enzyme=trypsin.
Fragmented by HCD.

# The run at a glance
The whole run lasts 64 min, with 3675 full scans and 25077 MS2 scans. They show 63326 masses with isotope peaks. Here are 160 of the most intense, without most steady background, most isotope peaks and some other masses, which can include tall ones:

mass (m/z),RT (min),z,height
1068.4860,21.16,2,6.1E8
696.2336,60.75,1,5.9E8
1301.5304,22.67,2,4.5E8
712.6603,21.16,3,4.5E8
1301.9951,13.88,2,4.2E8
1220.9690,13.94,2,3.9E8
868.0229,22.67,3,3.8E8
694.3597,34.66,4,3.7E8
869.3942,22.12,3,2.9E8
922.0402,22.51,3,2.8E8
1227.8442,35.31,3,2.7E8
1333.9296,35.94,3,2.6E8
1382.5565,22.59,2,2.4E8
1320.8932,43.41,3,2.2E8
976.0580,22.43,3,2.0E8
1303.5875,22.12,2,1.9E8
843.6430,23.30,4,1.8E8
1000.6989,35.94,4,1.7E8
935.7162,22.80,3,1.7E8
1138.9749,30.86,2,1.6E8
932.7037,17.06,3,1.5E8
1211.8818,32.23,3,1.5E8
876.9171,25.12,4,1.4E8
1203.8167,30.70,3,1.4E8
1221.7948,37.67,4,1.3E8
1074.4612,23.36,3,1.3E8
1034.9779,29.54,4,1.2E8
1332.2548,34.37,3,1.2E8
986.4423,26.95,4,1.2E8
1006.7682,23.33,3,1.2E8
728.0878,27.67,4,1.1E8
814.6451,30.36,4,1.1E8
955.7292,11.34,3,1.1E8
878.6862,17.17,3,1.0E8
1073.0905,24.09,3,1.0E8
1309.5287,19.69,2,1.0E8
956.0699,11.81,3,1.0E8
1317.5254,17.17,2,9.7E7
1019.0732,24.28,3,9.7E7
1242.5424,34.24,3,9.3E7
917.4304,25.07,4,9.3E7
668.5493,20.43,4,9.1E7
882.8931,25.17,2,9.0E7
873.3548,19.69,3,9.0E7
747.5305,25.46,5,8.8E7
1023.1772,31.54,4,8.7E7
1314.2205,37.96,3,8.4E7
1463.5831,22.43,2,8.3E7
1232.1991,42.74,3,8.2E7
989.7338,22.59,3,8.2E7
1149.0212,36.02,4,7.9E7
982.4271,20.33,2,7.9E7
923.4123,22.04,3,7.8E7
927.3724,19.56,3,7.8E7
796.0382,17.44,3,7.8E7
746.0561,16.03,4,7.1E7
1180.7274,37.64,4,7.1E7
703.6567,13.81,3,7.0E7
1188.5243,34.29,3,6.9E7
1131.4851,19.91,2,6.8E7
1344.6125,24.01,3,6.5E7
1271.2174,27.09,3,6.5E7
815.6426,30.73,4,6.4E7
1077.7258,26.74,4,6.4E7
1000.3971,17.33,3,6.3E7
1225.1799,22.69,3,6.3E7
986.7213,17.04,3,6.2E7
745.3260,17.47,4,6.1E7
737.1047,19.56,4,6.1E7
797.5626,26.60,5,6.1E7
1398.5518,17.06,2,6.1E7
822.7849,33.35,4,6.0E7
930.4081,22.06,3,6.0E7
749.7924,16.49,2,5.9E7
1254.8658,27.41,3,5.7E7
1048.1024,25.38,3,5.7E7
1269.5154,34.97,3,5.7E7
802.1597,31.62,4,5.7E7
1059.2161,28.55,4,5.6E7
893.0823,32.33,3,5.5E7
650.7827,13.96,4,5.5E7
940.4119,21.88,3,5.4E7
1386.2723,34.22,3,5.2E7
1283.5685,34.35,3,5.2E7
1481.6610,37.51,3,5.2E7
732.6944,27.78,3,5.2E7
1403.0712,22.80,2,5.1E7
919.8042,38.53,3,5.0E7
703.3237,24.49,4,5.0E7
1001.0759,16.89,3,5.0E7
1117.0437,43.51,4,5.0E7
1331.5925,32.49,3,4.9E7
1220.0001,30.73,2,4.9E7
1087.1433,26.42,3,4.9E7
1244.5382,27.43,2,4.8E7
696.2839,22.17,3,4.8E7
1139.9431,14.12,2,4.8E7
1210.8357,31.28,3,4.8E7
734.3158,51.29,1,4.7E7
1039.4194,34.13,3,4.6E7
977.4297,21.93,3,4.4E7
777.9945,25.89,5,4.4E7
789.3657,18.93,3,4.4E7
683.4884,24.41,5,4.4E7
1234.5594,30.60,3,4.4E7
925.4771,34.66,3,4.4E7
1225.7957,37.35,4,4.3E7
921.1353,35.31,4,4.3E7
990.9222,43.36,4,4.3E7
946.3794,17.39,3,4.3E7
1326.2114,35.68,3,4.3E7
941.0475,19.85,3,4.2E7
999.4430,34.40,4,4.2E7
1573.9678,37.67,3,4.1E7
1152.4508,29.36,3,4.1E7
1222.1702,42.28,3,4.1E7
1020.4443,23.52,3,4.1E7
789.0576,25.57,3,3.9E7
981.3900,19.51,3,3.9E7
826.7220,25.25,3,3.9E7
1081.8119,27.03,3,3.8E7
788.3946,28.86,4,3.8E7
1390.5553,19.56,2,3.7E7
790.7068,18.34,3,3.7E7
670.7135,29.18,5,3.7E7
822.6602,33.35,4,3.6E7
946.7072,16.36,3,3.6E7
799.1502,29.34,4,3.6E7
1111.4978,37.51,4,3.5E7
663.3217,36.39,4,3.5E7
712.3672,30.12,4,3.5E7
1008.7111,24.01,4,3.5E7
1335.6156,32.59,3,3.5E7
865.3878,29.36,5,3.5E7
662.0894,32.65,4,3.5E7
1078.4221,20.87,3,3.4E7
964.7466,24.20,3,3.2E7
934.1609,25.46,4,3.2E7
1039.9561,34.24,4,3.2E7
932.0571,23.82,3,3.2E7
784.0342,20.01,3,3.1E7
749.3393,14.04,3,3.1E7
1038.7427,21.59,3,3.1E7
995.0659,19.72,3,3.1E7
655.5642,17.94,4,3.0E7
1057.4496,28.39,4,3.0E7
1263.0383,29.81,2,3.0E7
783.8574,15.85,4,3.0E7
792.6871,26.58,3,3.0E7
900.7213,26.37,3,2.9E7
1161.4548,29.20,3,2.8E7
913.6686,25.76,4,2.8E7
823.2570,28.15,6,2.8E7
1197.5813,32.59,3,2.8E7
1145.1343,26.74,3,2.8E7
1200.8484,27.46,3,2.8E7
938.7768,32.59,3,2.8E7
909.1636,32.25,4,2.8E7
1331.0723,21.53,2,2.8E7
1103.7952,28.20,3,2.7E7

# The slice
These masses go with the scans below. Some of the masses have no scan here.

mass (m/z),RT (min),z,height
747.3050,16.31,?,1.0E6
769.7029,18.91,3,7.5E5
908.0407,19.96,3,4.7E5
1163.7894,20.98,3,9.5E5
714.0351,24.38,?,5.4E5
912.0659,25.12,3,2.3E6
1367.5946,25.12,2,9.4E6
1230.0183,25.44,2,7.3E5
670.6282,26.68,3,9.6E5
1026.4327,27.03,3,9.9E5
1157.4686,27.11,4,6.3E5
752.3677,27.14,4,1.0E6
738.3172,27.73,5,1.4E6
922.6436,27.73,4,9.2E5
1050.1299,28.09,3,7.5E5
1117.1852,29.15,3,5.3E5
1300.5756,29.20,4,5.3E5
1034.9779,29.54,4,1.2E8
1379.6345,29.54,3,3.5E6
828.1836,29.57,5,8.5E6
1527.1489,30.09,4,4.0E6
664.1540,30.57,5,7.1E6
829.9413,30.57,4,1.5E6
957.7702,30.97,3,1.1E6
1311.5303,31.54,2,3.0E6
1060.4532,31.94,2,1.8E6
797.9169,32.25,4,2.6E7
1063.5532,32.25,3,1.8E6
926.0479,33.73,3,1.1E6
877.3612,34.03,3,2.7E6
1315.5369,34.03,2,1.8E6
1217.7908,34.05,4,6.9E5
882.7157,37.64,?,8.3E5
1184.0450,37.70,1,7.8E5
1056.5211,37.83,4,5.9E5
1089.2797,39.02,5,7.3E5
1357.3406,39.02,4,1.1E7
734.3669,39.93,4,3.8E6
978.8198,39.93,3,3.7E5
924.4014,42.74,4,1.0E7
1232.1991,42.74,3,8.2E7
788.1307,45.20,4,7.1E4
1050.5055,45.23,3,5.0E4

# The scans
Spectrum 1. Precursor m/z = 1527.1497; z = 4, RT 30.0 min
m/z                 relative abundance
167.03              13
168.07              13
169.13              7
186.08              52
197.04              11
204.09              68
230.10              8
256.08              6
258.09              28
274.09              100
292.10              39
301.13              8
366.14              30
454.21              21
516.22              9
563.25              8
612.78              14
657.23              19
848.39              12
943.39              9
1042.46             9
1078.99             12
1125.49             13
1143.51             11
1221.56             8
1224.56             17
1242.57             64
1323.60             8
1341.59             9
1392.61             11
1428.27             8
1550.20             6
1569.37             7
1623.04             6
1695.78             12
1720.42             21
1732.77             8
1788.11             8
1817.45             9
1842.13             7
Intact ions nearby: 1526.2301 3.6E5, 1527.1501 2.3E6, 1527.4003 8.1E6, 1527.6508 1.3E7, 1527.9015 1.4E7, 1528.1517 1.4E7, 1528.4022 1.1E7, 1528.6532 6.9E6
Interpretation: unknown

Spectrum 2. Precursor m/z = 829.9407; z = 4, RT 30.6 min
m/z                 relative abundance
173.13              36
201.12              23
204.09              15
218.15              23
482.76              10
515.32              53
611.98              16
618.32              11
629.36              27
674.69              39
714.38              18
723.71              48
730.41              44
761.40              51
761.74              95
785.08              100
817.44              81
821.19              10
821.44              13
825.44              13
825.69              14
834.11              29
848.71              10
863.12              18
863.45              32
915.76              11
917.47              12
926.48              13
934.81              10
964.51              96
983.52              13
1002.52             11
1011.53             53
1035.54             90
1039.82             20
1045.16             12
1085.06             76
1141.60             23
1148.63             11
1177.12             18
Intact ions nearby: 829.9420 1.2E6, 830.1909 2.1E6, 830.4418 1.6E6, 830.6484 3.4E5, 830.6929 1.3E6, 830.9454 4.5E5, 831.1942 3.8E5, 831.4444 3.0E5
Interpretation: KTGQKQLHYVGHSQGTTIGFIAFSTNPSLAK
How sure: good, 90%
Close rivals: n/a
Fragment annotation:
b22(3+)	785.08
y9	964.51
b21(3+) isotope	761.74
y10	1035.54
y8	817.44
b20(2+)	1085.06
b19(2+)	1011.53
y5	515.32
b21(3+)	761.40
b20(3+)	723.71
y7	730.41
b19(3+)	674.69
b24(3+) isotope	863.45
b23(3+)	834.11
y6	629.36
b21(2+)	1141.60
y2-NH3	201.12
y2	218.15
b24(3+)	863.12
b22(2+)	1177.12
b17(2+)	926.48
b17-H2O(2+)	917.47
b19-H2O(2+)	1002.52
y11	1148.63
b26(3+)	934.81
y9(2+)	482.76

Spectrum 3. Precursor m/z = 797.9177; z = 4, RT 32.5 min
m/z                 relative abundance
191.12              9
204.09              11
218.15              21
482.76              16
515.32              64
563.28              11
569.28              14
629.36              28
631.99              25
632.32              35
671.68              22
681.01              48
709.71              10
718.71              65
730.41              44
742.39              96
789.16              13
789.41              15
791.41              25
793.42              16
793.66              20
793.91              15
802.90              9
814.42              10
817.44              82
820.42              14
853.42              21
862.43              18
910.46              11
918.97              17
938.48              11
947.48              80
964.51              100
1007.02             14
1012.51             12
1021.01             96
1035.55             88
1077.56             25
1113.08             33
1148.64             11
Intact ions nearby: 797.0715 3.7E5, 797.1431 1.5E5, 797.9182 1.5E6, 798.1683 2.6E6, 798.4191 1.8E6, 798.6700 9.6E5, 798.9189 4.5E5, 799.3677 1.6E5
Against scan 2, this peptide measures about 128.09 Da lighter. Shared peaks include scan 2's y5, y6, y7, y8, y9, y9(2+), y10 and y11. Shifted by that mass, divided by the ion's charge: that scan's b17(2+) to 862.43 (b16(2+) here), b19(2+) to 947.48 (b18(2+) here), b19(3+) to 631.99 (b18(3+) here), b20(2+) to 1021.01 (b19(2+) here), b20(3+) to 681.01 (b19(3+) here).
Interpretation: TGQKQLHYVGHSQGTTIGFIAFSTNPSLAK
How sure: good, 90%
Close rivals: n/a
Fragment annotation:
y9	964.51
b21(3+)	742.39
b19(2+)	1021.01
y10	1035.55
y8	817.44
b18(2+)	947.48
b20(3+)	718.71
y5	515.32
b19(3+)	681.01
y7	730.41
b18(3+) isotope	632.32
b21(2+)	1113.08
y6	629.36
b20(2+)	1077.56
b22(3+)	791.41
b18(3+)	631.99
y2	218.15
b16-H2O(2+)	853.42
parent-NH3(4+)	793.66
b16(2+)	862.43
b17(2+)	918.97
y9(2+)	482.76
parent-NH3(4+) isotope	793.91
b23(3+)	820.42
y11	1148.64
b8-H2O	938.48
b17-NH3(2+)	910.46
b15-H2O(2+)	802.90

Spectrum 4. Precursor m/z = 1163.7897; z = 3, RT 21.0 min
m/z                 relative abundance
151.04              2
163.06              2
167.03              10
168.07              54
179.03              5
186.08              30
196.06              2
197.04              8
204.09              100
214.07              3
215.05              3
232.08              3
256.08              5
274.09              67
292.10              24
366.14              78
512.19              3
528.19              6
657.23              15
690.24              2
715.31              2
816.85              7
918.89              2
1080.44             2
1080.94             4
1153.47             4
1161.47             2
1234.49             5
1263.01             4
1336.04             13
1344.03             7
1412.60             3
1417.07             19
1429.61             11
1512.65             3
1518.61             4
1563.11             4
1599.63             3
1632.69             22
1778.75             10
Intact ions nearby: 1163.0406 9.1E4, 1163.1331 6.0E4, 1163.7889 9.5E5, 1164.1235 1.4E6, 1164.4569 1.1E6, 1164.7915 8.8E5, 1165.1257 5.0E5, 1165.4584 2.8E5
Interpretation: unknown

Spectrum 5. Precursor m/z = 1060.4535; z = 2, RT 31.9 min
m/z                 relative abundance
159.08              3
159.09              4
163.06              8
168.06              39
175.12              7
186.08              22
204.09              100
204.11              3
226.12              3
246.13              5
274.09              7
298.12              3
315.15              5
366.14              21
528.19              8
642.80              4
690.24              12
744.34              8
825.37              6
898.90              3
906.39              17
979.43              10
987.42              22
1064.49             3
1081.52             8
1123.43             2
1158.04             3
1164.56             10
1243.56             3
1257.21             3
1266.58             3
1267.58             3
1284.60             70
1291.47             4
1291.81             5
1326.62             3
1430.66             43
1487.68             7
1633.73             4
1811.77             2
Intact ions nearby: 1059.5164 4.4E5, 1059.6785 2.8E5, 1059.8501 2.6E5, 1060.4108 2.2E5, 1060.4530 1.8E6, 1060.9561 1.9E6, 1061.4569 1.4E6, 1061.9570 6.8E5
Interpretation: WQMNFTVR with an N-glycan of about 1038 Da, composition not settled
How sure: good, 90%
Close rivals: n/a
Fragment annotation:
HexNAc	204.09
Y1	1284.60
Y1+Fuc	1430.66
HexNAc-2H2O	168.06
Y5(2+)	987.42
HexNAc-H2O	186.08
HexHexNAc	366.14
Y4(2+)	906.39
Hex2HexNAc	528.19
Y2(2+)	744.34
Y0	1081.52
Y2	1487.68
y1	175.12
Y3(2+)	825.37
b2	315.15
Imm-W	159.09
Y1(2+)	642.80
Y2+Fuc	1633.73
b2-NH3	298.12
Y4	1811.77

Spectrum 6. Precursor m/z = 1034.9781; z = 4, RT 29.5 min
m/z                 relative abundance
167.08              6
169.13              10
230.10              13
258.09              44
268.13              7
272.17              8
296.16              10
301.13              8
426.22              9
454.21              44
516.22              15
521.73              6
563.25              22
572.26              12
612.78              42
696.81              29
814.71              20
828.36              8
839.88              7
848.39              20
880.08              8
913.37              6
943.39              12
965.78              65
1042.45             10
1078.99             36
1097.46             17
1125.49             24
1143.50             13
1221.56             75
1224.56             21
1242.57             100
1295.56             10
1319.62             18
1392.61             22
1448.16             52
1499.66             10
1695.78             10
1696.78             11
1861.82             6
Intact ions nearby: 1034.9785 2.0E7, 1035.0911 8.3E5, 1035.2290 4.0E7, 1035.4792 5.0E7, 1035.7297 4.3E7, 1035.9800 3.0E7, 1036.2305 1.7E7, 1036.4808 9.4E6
Interpretation: HYTNPSQDVTVPC[Carbamidomethyl]PVPSTPPTPSPSTPPTPSPSC[Carbamidomethyl]C[Carbamidomethyl]HPR
How sure: good, 90%
Close rivals: n/a
Fragment annotation:
b11	1242.57
y23(2+)	1221.56
y27(3+)	965.78
y27(2+)	1448.16
int VPC[Carbamidomethyl]P	454.21
int PC[Carbamidomethyl]	258.09
b11-H2O(2+)	612.78
y20(2+)	1078.99
y12(2+)	696.81
b10-H2O	1125.49
y12	1392.61
b10-H2O(2+)	563.25
b11-H2O	1224.56
y23(3+)	814.71
b15(2+)	848.39
y25(2+)	1319.62
y9	1097.46
b4	516.22
b10	1143.50
int PC[Carbamidomethyl]-CO	230.10
b8	943.39
b10(2+)	572.26
b15 isotope	1696.78
y11	1295.56
b9	1042.45
b13	1499.66
b15	1695.78
int TPP	296.16
y25(3+)	880.08
y2	272.17
b7	828.36
b2	301.13
b15-NH3(2+)	839.88
y7	913.37
b9(2+)	521.73
y17	1861.82

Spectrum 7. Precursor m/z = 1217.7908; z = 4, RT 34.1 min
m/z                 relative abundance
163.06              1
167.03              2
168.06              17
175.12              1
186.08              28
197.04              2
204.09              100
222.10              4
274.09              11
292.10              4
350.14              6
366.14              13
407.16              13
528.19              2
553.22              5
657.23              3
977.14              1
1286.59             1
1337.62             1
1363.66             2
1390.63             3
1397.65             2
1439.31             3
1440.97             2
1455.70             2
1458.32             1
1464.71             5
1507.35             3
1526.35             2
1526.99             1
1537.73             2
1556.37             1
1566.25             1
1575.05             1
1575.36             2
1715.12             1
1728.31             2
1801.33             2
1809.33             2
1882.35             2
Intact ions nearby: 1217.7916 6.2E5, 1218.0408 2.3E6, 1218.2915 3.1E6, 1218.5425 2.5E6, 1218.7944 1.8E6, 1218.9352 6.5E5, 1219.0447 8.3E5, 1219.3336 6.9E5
Interpretation: no reliable match

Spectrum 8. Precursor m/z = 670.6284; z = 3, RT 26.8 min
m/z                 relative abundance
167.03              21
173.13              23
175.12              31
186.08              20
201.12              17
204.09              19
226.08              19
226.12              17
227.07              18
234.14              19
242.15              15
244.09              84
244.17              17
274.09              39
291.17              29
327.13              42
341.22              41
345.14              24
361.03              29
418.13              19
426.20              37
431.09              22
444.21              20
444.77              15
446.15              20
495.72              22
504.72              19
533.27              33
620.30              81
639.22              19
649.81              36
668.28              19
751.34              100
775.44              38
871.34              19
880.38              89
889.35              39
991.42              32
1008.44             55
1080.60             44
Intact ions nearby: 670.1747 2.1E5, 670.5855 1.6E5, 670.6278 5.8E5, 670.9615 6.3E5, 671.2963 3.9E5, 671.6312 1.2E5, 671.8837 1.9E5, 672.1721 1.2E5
Interpretation: unassigned

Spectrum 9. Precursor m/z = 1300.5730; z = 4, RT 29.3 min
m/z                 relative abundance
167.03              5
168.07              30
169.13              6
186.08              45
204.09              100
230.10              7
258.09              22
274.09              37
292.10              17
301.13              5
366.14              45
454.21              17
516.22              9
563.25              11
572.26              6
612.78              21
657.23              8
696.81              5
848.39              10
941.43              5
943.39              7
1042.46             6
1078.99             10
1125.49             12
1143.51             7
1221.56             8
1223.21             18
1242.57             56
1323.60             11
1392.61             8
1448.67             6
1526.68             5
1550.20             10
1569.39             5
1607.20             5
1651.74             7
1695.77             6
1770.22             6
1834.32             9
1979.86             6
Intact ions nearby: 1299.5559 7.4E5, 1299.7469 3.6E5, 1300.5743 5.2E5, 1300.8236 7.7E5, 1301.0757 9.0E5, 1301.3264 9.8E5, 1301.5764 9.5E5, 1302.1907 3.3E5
Interpretation: unknown

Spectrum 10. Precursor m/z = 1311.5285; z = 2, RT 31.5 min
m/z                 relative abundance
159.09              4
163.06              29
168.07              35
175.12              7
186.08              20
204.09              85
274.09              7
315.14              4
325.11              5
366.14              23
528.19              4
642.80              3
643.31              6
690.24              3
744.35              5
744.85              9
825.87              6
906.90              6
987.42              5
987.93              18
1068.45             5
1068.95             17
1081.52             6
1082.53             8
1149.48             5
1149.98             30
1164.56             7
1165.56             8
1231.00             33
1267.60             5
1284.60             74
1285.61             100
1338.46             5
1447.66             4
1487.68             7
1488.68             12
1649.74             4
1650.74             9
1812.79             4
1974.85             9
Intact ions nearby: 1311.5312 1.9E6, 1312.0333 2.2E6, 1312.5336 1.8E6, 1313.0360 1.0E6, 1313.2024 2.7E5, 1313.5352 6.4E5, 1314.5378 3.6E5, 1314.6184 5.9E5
Interpretation: WQMNFTVR, glycosylated (about 1541 Da of glycan, composition uncertain)
How sure: good, 90%
Close rivals: n/a
Fragment annotation:
Y1 isotope	1285.61
HexNAc	204.09
Y1	1284.60
HexNAc-2H2O	168.07
HexHexNAc	366.14
HexNAc-H2O	186.08
Y2 isotope	1488.68
Y2(2+) isotope	744.85
Y0 isotope	1082.53
y1	175.12
Y2	1487.68
Y0	1081.52
Y5(2+)	987.42
Y2(2+)	744.35
b2	315.14
Y3	1649.74
Imm-W	159.09
Hex2HexNAc	528.19
Y1(2+)	642.80

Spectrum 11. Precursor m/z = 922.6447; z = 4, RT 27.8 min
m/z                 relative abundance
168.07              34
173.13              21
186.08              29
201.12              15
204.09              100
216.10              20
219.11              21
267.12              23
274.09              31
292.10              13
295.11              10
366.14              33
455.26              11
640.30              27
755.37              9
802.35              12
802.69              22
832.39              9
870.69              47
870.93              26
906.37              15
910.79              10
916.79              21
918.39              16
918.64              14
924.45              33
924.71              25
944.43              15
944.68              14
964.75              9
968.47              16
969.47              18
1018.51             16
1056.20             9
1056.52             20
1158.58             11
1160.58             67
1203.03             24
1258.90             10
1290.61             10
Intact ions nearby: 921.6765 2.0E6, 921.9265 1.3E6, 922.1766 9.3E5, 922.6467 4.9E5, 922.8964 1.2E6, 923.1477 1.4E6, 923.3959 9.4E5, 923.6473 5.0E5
Interpretation: YMGTESQGSAAAEPEDDSFHWTPHTSVEPGHSDK
How sure: tentative, 60%
Close rivals: n/a
Fragment annotation:
y6	640.30
y21(2+)	1203.03
a2	267.12
y21(3+) isotope	802.69
parent-NH3(4+)	918.39
parent-NH3(4+) isotope	918.64
y21(3+)	802.35
b2	295.11
y12	1290.61

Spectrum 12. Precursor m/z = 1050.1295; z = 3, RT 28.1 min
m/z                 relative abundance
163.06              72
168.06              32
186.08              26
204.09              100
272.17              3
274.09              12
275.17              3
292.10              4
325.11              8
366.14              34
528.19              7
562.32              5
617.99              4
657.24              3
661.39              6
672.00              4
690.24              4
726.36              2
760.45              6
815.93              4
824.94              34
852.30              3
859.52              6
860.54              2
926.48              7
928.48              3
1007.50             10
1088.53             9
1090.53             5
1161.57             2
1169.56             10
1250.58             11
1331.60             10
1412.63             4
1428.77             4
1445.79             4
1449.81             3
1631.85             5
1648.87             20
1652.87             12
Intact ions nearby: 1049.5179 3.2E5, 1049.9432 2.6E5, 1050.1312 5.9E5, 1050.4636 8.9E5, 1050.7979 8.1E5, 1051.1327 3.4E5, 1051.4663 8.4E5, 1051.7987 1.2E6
Interpretation: QSNGSIVVVSSLAGK plus an N-glycan near 1703 Da; its composition is open
How sure: good, 90%
Close rivals: n/a
Fragment annotation:
HexNAc	204.09
HexHexNAc	366.14
Y1(2+)	824.94
HexNAc-2H2O	168.06
HexNAc-H2O	186.08
Y1	1648.87
Y3(2+)	1007.50
Y5(2+)	1169.56
Y4(2+)	1088.53
Y2(2+)	926.48
Hex2HexNAc	528.19
y7	661.39
y8	760.45
y9	859.52
y6	562.32
Y0	1445.79
Y3(3+)	672.00
Y2(3+)	617.99
y3	275.17

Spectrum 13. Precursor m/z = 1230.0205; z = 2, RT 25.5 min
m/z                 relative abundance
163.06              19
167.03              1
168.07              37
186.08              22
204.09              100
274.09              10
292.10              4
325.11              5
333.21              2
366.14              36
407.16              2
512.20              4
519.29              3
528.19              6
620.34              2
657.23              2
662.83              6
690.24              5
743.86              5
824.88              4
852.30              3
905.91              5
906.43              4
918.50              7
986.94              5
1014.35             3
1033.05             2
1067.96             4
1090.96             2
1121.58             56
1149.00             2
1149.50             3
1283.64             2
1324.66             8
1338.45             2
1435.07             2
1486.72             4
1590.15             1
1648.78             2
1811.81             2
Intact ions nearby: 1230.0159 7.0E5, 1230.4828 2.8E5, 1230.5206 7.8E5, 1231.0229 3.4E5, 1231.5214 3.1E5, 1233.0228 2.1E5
Interpretation: ANLTWSVK carrying about 1541 Da of N-glycan of unsettled composition
How sure: good, 90%
Close rivals: n/a
Fragment annotation:
HexNAc	204.09
Y1	1121.58
HexNAc-2H2O	168.07
HexHexNAc	366.14
HexNAc-H2O	186.08
Y2	1324.66
Y0	918.50
Hex2HexNAc	528.19
Y2(2+)	662.83
Y3(2+)	743.86
Y5(2+)	905.91
Y4(2+)	824.88
Y3	1486.72
y4	519.29
y3	333.21
Y4	1648.78
y5	620.34

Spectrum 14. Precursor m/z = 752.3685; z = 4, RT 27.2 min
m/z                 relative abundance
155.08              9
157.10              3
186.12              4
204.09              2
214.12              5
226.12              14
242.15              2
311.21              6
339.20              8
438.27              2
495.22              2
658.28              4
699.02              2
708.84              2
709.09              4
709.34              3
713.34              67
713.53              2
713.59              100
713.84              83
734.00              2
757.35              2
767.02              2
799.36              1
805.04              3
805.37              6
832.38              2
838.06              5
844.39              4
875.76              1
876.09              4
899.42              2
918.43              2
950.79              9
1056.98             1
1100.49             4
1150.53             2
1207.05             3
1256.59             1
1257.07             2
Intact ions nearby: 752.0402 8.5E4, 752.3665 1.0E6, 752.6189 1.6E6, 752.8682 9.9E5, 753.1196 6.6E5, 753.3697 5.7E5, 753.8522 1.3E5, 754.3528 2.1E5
Interpretation: GVPGAIVNVSSQC[Carbamidomethyl]SQRAVTNHSVYC[Carbamidomethyl]STK
How sure: good, 90%
Close rivals: n/a
Fragment annotation:
y26(4+) isotope	713.59
y26(4+) 2nd isotope	713.84
y26(4+)	713.34
y26(3+)	950.79
y21(3+) isotope	805.37
y22(3+)	838.06
y19(2+)	1100.49
y7	844.39
y5	658.28
y23(3+) isotope	876.09
b2	157.10
y21(3+)	805.04
y21(2+)	1207.05
y25(3+)	918.43
y24(3+)	899.42
y19(3+)	734.00
y6	757.35
y4	495.22
y20(3+)	767.02
y23(3+)	875.76
y18(2+)	1056.98
y22(2+)	1256.59

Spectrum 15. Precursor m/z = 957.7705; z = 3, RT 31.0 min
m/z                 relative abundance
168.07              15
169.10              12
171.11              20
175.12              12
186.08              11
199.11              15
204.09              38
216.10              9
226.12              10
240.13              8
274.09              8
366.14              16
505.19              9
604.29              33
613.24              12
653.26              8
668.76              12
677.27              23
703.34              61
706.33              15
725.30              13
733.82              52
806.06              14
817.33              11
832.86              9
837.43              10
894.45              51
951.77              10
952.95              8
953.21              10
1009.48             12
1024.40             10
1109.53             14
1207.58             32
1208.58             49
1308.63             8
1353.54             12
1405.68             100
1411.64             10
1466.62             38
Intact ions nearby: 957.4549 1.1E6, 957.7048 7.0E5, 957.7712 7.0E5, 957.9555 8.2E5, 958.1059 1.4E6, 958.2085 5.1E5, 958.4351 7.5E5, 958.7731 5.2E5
Interpretation: ENNSAHNEQNSQIPTPTDGPSFTVMR
How sure: good, 90%
Close rivals: n/a
Fragment annotation:
y13	1405.68
y13(2+)	703.34
b13(2+)	733.82
y8	894.45
b13	1466.62
y11(2+)	604.29
y11	1207.58
b12(2+)	677.27
int PT-CO	171.11
int PT	199.11
b13-NH3(2+)	725.30
b12-NH3(2+)	668.76
y9	1009.48
b12	1353.54
y1	175.12
b11(2+)	613.24
b9	1024.40
parent-H2O(3+)	951.77
y7	837.43
a2	216.10
b15(2+)	832.86
b6	653.26
y12	1308.63

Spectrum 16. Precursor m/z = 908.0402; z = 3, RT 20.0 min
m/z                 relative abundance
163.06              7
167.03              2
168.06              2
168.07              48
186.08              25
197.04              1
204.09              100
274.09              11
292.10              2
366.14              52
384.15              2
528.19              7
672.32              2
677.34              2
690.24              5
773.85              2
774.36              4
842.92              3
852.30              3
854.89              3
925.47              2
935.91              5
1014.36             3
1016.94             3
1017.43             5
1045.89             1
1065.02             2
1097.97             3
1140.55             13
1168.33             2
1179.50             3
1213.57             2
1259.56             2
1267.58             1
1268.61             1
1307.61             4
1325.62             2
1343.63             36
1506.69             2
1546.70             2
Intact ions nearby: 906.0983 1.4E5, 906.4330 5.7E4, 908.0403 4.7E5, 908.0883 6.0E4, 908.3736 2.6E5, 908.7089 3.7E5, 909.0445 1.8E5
Interpretation: NTTFNVESTK with an N-glycan of about 1582 Da, composition not settled
How sure: good, 90%
Close rivals: n/a
Fragment annotation:
HexNAc	204.09
HexHexNAc	366.14
HexNAc-2H2O	168.07
Y1	1343.63
HexNAc-H2O	186.08
Y0	1140.55
Hex2HexNAc	528.19
Y5(2+) isotope	1017.43
Y4(2+)	935.91
Y2(2+) isotope	774.36
Y5(2+)	1016.94
Y3(2+)	854.89
Y2(2+)	773.85
y8	925.47
y6	677.34
Y1(2+)	672.32
Y2	1546.70

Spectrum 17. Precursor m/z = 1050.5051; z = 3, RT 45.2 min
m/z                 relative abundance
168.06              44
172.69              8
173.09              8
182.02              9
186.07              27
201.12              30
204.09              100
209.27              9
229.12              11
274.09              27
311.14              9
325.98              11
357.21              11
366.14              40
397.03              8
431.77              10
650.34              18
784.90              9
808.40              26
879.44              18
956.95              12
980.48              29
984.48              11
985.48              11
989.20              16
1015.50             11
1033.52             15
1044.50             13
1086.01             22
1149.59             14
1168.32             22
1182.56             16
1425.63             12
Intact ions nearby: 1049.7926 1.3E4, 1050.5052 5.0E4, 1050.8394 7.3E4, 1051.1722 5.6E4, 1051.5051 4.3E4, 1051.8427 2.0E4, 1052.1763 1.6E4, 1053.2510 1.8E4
Interpretation: DIKEKLC[Carbamidomethyl]YVALDFENEMATAASSSSLEK
How sure: good, 90%
Close rivals: n/a
Fragment annotation:
a2	201.12
y10	980.48
y8	808.40
y9	879.44
y6	650.34
y12	1182.56
b8-NH3	1033.52
b9	1149.59
parent-H2O(3+)	1044.50
y14	1425.63
b2	229.12
b3	357.21
b16(2+)	984.48

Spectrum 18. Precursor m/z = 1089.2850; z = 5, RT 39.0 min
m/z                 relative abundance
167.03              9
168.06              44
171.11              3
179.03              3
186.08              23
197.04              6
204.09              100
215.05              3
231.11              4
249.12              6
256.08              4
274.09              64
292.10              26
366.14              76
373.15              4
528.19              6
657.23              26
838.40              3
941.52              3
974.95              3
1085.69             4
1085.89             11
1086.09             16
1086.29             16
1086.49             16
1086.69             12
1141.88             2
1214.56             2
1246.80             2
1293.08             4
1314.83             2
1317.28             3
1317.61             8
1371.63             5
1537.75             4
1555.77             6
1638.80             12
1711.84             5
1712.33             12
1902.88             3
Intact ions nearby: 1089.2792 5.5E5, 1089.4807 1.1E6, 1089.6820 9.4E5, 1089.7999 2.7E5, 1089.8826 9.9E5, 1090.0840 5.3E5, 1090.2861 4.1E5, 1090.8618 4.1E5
Interpretation: no reliable match

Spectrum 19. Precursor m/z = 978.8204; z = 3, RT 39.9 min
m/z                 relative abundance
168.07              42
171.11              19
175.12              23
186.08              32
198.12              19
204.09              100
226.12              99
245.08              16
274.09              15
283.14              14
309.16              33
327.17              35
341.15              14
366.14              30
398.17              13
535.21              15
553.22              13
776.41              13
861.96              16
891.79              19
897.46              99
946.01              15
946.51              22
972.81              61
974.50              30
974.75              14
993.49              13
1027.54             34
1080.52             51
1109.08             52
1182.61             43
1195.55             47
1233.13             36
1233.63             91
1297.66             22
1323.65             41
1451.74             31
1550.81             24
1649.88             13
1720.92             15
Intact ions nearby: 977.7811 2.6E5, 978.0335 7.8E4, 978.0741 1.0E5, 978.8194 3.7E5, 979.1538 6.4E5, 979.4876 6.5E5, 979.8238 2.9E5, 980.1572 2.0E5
Interpretation: EDPQTFYYAVAVVKKDSGFQMNQLR
How sure: firm, 99%
Close rivals: n/a
Fragment annotation:
y23(3+)	897.46
y21(2+) isotope	1233.63
parent-H2O(3+)	972.81
y19(2+)	1109.08
y9	1080.52
y10	1195.55
y20(2+)	1182.61
y11	1323.65
y21(2+)	1233.13
int PQT	327.17
y18(2+)	1027.54
int PQT-H2O	309.16
y12	1451.74
y13	1550.81
y1	175.12
y17(2+) isotope	946.51
b2	245.08
y17(2+)	946.01
y15	1720.92
int DPQ	341.15
y8	993.49
y14	1649.88
b5-H2O	553.22
int YYA	398.17

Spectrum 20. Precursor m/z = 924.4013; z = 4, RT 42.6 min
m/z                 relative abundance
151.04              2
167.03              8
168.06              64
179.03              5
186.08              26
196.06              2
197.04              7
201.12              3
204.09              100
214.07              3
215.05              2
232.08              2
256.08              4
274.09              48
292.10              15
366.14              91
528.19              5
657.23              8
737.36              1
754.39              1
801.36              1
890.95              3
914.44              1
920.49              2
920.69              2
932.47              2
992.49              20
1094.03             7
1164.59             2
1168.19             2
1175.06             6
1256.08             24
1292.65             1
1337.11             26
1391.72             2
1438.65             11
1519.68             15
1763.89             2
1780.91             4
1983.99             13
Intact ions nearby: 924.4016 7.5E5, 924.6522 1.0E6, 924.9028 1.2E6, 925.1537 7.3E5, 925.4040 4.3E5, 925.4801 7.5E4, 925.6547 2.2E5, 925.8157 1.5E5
Interpretation: DLQSLEDILHQVEN[Glycan:HexNAc4Hex5NeuAc1]K
How sure: good, 90%
Close rivals: n/a
Fragment annotation:
HexNAc	204.09
HexHexNAc	366.14
HexNAc-2H2O	168.06
NeuAc-H2O	274.09
Y5(2+)	1337.11
HexNAc-H2O	186.08
Y4(2+)	1256.08
Y1(2+)	992.49
NeuAc	292.10
Y1	1983.99
HexHexNAcNeuAc	657.23
Y2(2+)	1094.03
Y3(2+)	1175.06
Hex2HexNAc	528.19
Y0	1780.91
a2	201.12
Y0(2+)	890.95
b10	1164.59
b12	1391.72
b11	1292.65
b7	801.36
y6	754.39
b8	914.44
y6-NH3	737.36

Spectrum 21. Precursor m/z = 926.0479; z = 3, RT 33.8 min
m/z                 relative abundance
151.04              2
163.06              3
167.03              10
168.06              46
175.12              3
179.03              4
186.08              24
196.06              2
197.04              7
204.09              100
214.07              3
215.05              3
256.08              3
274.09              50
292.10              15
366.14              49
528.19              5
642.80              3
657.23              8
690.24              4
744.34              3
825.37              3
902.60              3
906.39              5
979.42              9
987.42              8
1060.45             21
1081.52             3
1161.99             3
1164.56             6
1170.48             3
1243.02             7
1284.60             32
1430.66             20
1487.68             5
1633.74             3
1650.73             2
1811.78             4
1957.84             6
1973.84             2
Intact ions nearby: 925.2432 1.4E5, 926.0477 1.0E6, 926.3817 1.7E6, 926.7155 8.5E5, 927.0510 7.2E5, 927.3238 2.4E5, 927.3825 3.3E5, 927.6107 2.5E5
Interpretation: no reliable match

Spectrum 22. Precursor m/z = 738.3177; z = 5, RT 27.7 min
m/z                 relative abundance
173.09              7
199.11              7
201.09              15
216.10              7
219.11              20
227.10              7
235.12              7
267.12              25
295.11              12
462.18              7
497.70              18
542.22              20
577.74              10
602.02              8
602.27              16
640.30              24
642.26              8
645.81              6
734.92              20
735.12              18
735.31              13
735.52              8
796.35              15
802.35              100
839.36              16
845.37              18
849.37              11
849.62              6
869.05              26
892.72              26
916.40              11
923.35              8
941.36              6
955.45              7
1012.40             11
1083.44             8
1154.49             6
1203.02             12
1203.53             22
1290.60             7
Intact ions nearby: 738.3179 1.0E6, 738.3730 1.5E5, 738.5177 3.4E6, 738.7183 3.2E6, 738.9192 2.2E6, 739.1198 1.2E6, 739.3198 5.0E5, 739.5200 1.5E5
Interpretation: YMGTESQGSAAAEPEDDSFHWTPHTSVEPGHSDK
How sure: good, 90%
Close rivals: n/a
Fragment annotation:
y21(3+)	802.35
y23(3+)	869.05
y24(3+)	892.72
a2	267.12
y6	640.30
y21(2+) isotope	1203.53
parent-NH3(5+)	734.92
y22(3+)	845.37
parent-NH3(5+) isotope	735.12
int AE	201.09
parent-NH3(5+) 2nd isotope	735.31
y21(2+)	1203.02
b2	295.11
y25(3+)	916.40
b10	1012.40
parent-NH3(5+) 3rd isotope	735.52
b11	1083.44
b9-H2O	923.35
int PH	235.12
int SQ	216.10
y9	955.45
int EP	227.10
int AE-CO	173.09
y12	1290.60
int TP	199.11
y12(2+)	645.81
b9	941.36

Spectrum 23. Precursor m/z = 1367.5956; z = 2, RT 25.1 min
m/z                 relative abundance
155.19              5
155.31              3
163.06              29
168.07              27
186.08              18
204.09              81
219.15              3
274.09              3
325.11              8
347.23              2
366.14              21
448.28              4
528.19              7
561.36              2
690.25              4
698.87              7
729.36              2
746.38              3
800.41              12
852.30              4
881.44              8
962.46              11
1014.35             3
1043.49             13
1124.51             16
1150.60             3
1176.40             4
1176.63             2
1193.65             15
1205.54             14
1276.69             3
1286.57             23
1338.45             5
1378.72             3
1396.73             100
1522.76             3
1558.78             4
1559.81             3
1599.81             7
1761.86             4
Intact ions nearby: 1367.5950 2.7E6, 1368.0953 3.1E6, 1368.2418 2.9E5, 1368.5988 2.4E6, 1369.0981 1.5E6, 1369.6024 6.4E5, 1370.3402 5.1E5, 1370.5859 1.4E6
Interpretation: VFGSQN[Glycan:HexNAc2Hex7]LTTVK
How sure: good, 90%
Close rivals: n/a
Fragment annotation:
Y1	1396.73
HexNAc	204.09
HexNAc-2H2O	168.07
HexHexNAc	366.14
HexNAc-H2O	186.08
Y0	1193.65
Y5(2+)	1043.49
Y2(2+)	800.41
Y4(2+)	962.46
Y3(2+)	881.44
Y1(2+)	698.87
Hex2HexNAc	528.19
Y2	1599.81
y4	448.28
Y3	1761.86
a2	219.15
b7	746.38
y5	561.36
y3	347.23
b7-NH3	729.36

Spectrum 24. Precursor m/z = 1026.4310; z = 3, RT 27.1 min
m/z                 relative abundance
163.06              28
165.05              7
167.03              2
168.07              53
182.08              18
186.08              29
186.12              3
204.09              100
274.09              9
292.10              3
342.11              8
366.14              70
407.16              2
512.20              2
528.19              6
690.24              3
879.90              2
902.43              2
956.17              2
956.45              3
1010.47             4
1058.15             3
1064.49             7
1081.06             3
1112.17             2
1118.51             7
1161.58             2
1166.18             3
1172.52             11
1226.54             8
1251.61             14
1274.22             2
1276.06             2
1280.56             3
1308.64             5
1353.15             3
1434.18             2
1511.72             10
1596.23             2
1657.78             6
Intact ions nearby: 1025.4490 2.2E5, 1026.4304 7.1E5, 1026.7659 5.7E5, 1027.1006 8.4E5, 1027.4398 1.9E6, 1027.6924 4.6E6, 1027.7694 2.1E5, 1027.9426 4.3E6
Interpretation: unidentified

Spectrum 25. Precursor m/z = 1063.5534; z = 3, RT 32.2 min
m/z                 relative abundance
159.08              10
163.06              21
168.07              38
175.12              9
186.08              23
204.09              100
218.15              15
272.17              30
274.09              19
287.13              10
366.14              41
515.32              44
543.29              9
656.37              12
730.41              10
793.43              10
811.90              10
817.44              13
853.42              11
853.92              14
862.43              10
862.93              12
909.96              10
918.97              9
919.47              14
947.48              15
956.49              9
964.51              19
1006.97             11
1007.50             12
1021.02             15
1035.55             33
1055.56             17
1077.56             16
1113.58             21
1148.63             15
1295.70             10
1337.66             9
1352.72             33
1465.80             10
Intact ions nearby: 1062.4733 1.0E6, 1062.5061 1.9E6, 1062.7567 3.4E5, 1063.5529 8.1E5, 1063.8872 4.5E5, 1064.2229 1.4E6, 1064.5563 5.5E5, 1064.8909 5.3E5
Same neutral mass as scan 3, at another charge and at about the same time. Recurring here: that scan's b20(2+), y2, y5, y7, y8, y9, y10 and y11.
Interpretation: TGQKQLHYVGHSQGTTIGFIAFSTNPSLAK
How sure: firm, 99%
Close rivals: n/a
Fragment annotation:
y5	515.32
y13	1352.72
y10	1035.55
y9	964.51
b9	1055.56
b20(2+)	1077.56
y2	218.15
b19(2+)	1021.02
b18(2+)	947.48
y11	1148.63
b16-NH3(2+)	853.92
b17(2+) isotope	919.47
y8	817.44
b6	656.37
b16(2+) isotope	862.93
b16-H2O(2+)	853.42
y7	730.41
y14	1465.80
b17-H2O(2+)	909.96
b7	793.43
b15(2+)	811.90
b16(2+)	862.43
b2	159.08
b3	287.13
y12	1295.70
b17(2+)	918.97
b5	543.29
b8	956.49

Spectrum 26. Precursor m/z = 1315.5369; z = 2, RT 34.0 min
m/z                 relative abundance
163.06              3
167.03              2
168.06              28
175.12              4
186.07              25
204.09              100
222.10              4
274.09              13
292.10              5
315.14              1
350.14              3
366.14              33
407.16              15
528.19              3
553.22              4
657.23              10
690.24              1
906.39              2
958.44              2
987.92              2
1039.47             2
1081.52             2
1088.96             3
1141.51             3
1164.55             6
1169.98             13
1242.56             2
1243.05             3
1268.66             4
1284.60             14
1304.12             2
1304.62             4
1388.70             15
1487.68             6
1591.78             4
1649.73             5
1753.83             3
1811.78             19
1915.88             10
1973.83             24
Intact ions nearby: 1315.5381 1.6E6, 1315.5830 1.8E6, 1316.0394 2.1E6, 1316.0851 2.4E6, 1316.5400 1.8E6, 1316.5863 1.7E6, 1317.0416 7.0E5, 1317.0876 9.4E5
Interpretation: WQMN[Glycan:HexNAc3Hex4NeuAc1]FTVR
How sure: good, 90%
Close rivals: n/a
Fragment annotation:
HexNAc	204.09
HexHexNAc	366.14
HexNAc-2H2O	168.06
HexNAc-H2O	186.07
Y5	1973.83
Y4	1811.78
Y1	1284.60
NeuAc-H2O	274.09
HexHexNAcNeuAc	657.23
Y2	1487.68
NeuAc	292.10
Y3	1649.73
y1	175.12
Hex2HexNAc	528.19
Y4(2+)	906.39
Y0	1081.52
b2	315.14

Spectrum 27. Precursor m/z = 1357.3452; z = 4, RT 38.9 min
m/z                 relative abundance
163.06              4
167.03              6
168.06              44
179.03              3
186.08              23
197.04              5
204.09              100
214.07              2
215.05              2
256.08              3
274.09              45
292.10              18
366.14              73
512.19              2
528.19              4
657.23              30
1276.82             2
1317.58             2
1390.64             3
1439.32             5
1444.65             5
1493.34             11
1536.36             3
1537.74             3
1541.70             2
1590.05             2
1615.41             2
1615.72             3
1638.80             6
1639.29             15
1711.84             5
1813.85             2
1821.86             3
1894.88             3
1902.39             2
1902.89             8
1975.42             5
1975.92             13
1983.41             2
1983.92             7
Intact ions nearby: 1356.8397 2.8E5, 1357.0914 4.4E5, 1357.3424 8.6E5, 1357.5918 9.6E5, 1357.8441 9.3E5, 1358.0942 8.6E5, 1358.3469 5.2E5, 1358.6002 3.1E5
Interpretation: unknown

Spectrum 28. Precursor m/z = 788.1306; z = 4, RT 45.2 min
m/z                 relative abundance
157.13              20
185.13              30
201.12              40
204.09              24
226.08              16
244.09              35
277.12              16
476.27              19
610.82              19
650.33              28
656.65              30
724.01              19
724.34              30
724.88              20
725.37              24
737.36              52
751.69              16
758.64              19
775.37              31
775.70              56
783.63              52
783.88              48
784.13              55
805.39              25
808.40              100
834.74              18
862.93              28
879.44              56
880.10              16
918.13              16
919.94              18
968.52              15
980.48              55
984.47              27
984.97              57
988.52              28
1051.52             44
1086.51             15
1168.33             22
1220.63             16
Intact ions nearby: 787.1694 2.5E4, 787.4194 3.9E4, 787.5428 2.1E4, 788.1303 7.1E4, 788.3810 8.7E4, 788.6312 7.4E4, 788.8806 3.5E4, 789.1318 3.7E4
The same neutral mass as scan 17, in a different charge state and at about the same time. The peaks in common include scan 17's b16(2+), y6, y8, y9 and y10.
Interpretation: DIKEKLC[Carbamidomethyl]YVALDFENEMATAASSSSLEK
How sure: good, 90%
Close rivals: n/a
Fragment annotation:
y8	808.40
b16(2+) isotope	984.97
y9	879.44
y10	980.48
parent-NH3(4+) isotope	784.13
y7	737.36
parent-H2O(4+)	783.63
parent-NH3(4+)	783.88
y11	1051.52
a2	201.12
int EN	244.09
int AL	185.13
b18(3+) isotope	724.34
b16(3+)	656.65
b14(2+)	862.93
y6	650.33
b16(2+)	984.47
b12(2+) isotope	725.37
int AL-CO	157.13
b12(2+)	724.88
b10(2+)	610.82
b18(3+)	724.01
y4	476.27
b15(2+)	919.94
b10	1220.63
int FE	277.12
int EN-H2O	226.08

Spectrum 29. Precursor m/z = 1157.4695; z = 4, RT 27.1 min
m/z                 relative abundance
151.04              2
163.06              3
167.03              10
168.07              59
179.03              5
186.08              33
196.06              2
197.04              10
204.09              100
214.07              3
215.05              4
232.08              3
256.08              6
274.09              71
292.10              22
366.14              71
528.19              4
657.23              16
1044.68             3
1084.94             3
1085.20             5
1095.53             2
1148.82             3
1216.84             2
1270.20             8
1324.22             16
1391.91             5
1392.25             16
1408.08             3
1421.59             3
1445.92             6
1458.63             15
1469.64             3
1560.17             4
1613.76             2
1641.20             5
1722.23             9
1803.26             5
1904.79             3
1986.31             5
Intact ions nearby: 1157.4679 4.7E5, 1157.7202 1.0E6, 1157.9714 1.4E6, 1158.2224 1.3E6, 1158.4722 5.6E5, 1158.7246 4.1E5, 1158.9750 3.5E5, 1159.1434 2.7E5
Interpretation: unidentified

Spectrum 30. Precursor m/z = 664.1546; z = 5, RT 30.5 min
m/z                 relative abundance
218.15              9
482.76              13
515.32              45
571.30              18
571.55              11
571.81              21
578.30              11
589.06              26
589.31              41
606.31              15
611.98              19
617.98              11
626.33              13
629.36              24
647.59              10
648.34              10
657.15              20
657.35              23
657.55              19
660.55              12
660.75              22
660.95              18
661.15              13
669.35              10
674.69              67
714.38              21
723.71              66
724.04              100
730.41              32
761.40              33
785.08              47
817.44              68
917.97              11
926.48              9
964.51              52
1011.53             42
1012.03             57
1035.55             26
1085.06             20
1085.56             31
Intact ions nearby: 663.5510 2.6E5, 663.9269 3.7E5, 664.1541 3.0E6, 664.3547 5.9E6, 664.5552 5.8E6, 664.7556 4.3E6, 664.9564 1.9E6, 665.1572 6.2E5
The same neutral mass as scan 2, in a different charge state and at about the same time. The peaks in common include scan 2's y2, y5, y6, y7, y8, y9, y9(2+) and y10.
Interpretation: KTGQKQLHYVGHSQGTTIGFIAFSTNPSLAK
How sure: good, 90%
Close rivals: n/a
Fragment annotation:
b20(3+) isotope	724.04
y8	817.44
b19(3+)	674.69
b20(3+)	723.71
b19(2+) isotope	1012.03
y9	964.51
b22(3+)	785.08
y5	515.32
b19(2+)	1011.53
b21(3+)	761.40
y7	730.41
b20(2+) isotope	1085.56
y10	1035.55
y6	629.36
parent-NH3(5+)	660.75
b20(2+)	1085.06
parent-NH3(5+) isotope	660.95
y9(2+)	482.76
parent-NH3(5+) 2nd isotope	661.15
parent-H2O(5+)	660.55
b17(3+)	617.98
b17-NH3(2+)	917.97
y2	218.15
b17(2+)	926.48

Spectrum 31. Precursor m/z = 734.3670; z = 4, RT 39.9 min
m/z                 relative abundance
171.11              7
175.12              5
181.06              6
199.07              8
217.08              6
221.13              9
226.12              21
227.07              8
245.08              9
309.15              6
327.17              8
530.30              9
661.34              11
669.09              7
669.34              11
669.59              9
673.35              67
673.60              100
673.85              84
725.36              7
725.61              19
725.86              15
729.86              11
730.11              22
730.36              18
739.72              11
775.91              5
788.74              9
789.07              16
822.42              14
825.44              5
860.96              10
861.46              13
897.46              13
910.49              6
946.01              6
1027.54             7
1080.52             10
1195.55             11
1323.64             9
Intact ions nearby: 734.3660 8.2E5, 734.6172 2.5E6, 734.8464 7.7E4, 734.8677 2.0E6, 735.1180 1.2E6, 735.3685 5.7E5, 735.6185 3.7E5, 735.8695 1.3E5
The same neutral mass as scan 19, in a different charge state and at about the same time. Recurring here: that scan's b2, y1, y9, y10, y11, y17(2+), y18(2+) and y23(3+).
Interpretation: EDPQTFYYAVAVVKKDSGFQMNQLR
How sure: firm, 99%
Close rivals: n/a
Fragment annotation:
y23(4+) isotope	673.60
y23(4+) 2nd isotope	673.85
y23(4+)	673.35
parent-NH3(4+)	730.11
parent-NH3(4+) isotope	730.36
y20(3+) isotope	789.07
y21(3+)	822.42
y23(3+)	897.46
y15(2+) isotope	861.46
y5	661.34
y10	1195.55
y19(3+)	739.72
parent-H2O(4+)	729.86
y15(2+)	860.96
y9	1080.52
y20(3+)	788.74
y4	530.30
b2	245.08
y11	1323.64
b2-H2O	227.07
int PQT	327.17
y18(2+)	1027.54
a2	217.08
int PQT-H2O	309.15
y16(2+)	910.49
y17(2+)	946.01
y14(2+)	825.44
y13(2+)	775.91
y1	175.12

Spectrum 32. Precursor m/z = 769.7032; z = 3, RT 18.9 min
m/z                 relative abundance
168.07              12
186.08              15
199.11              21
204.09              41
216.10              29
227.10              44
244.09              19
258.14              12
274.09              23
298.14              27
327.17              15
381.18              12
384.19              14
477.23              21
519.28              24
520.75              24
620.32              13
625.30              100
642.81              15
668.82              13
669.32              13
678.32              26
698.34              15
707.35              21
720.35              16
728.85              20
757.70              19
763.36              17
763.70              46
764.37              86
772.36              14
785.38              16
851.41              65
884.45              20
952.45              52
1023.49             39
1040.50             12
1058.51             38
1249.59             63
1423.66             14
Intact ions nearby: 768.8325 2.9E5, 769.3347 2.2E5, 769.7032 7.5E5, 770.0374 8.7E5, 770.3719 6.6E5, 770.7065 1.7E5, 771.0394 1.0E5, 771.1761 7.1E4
Interpretation: NEKPTQSVSSPEATSGSTGSVEK
How sure: firm, 99%
Close rivals: n/a
Fragment annotation:
y13(2+)	625.30
y8	764.37
y9	851.41
y13	1249.59
y10	952.45
parent-H2O(3+)	763.70
int PE	227.10
y11	1023.49
b10	1058.51
a2	216.10
int PEA	298.14
b13(2+)	678.32
y5	519.28
b10-H2O(2+)	520.75
int PT	199.11
b9-H2O(2+)	477.23
y7	707.35
b14(2+)	728.85
b8	884.45
b2	244.09
b15-H2O(2+)	763.36
b7	785.38
b12(2+)	642.81
int PTQ	327.17
b6	698.34
y15	1423.66
b7-H2O(2+)	384.19
b15(2+)	772.36
b13-H2O(2+)	669.32
y14(2+)	668.82
y6	620.32
b10-H2O	1040.50
y2-H2O	258.14

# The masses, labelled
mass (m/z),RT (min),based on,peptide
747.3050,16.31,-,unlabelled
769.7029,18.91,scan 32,NEKPTQSVSSPEATSGSTGSVEK
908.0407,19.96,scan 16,NTTFNVESTK plus an N-glycan near 1582 Da; its composition is open
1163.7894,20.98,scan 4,unlabelled
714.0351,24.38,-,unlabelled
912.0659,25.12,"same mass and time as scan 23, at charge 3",VFGSQN[Glycan:HexNAc2Hex7]LTTVK
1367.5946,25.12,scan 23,VFGSQN[Glycan:HexNAc2Hex7]LTTVK
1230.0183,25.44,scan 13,"ANLTWSVK, glycosylated (about 1541 Da of glycan, composition uncertain)"
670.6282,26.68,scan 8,unlabelled
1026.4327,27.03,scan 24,unlabelled
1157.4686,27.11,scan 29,unlabelled
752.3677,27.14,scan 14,GVPGAIVNVSSQC[Carbamidomethyl]SQRAVTNHSVYC[Carbamidomethyl]STK
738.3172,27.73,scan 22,YMGTESQGSAAAEPEDDSFHWTPHTSVEPGHSDK
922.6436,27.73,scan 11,YMGTESQGSAAAEPEDDSFHWTPHTSVEPGHSDK (uncertain)
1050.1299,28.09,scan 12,QSNGSIVVVSSLAGK plus an N-glycan near 1703 Da; its composition is open
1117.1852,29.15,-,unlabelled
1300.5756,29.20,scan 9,unlabelled
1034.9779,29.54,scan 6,HYTNPSQDVTVPC[Carbamidomethyl]PVPSTPPTPSPSTPPTPSPSC[Carbamidomethyl]C[Carbamidomethyl]HPR
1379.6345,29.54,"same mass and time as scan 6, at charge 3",HYTNPSQDVTVPC[Carbamidomethyl]PVPSTPPTPSPSTPPTPSPSC[Carbamidomethyl]C[Carbamidomethyl]HPR
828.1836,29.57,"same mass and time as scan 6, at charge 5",HYTNPSQDVTVPC[Carbamidomethyl]PVPSTPPTPSPSTPPTPSPSC[Carbamidomethyl]C[Carbamidomethyl]HPR
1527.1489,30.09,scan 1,unlabelled
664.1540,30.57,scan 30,KTGQKQLHYVGHSQGTTIGFIAFSTNPSLAK
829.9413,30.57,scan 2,KTGQKQLHYVGHSQGTTIGFIAFSTNPSLAK
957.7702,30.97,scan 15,ENNSAHNEQNSQIPTPTDGPSFTVMR
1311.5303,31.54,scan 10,WQMNFTVR plus an N-glycan near 1541 Da; its composition is open
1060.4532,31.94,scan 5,"WQMNFTVR, glycosylated (about 1038 Da of glycan, composition uncertain)"
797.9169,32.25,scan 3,TGQKQLHYVGHSQGTTIGFIAFSTNPSLAK
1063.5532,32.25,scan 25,TGQKQLHYVGHSQGTTIGFIAFSTNPSLAK
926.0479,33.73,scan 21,unlabelled
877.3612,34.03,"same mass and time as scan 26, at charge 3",WQMN[Glycan:HexNAc3Hex4NeuAc1]FTVR
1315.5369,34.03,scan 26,WQMN[Glycan:HexNAc3Hex4NeuAc1]FTVR
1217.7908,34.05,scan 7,unlabelled
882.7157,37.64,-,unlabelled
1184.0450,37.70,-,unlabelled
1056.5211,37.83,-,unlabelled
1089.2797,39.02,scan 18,unlabelled
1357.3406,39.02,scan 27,unlabelled
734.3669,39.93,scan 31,EDPQTFYYAVAVVKKDSGFQMNQLR
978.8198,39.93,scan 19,EDPQTFYYAVAVVKKDSGFQMNQLR
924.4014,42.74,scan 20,DLQSLEDILHQVEN[Glycan:HexNAc4Hex5NeuAc1]K
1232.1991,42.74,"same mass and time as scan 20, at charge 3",DLQSLEDILHQVEN[Glycan:HexNAc4Hex5NeuAc1]K
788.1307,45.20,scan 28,DIKEKLC[Carbamidomethyl]YVALDFENEMATAASSSSLEK
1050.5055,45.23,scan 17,DIKEKLC[Carbamidomethyl]YVALDFENEMATAASSSSLEK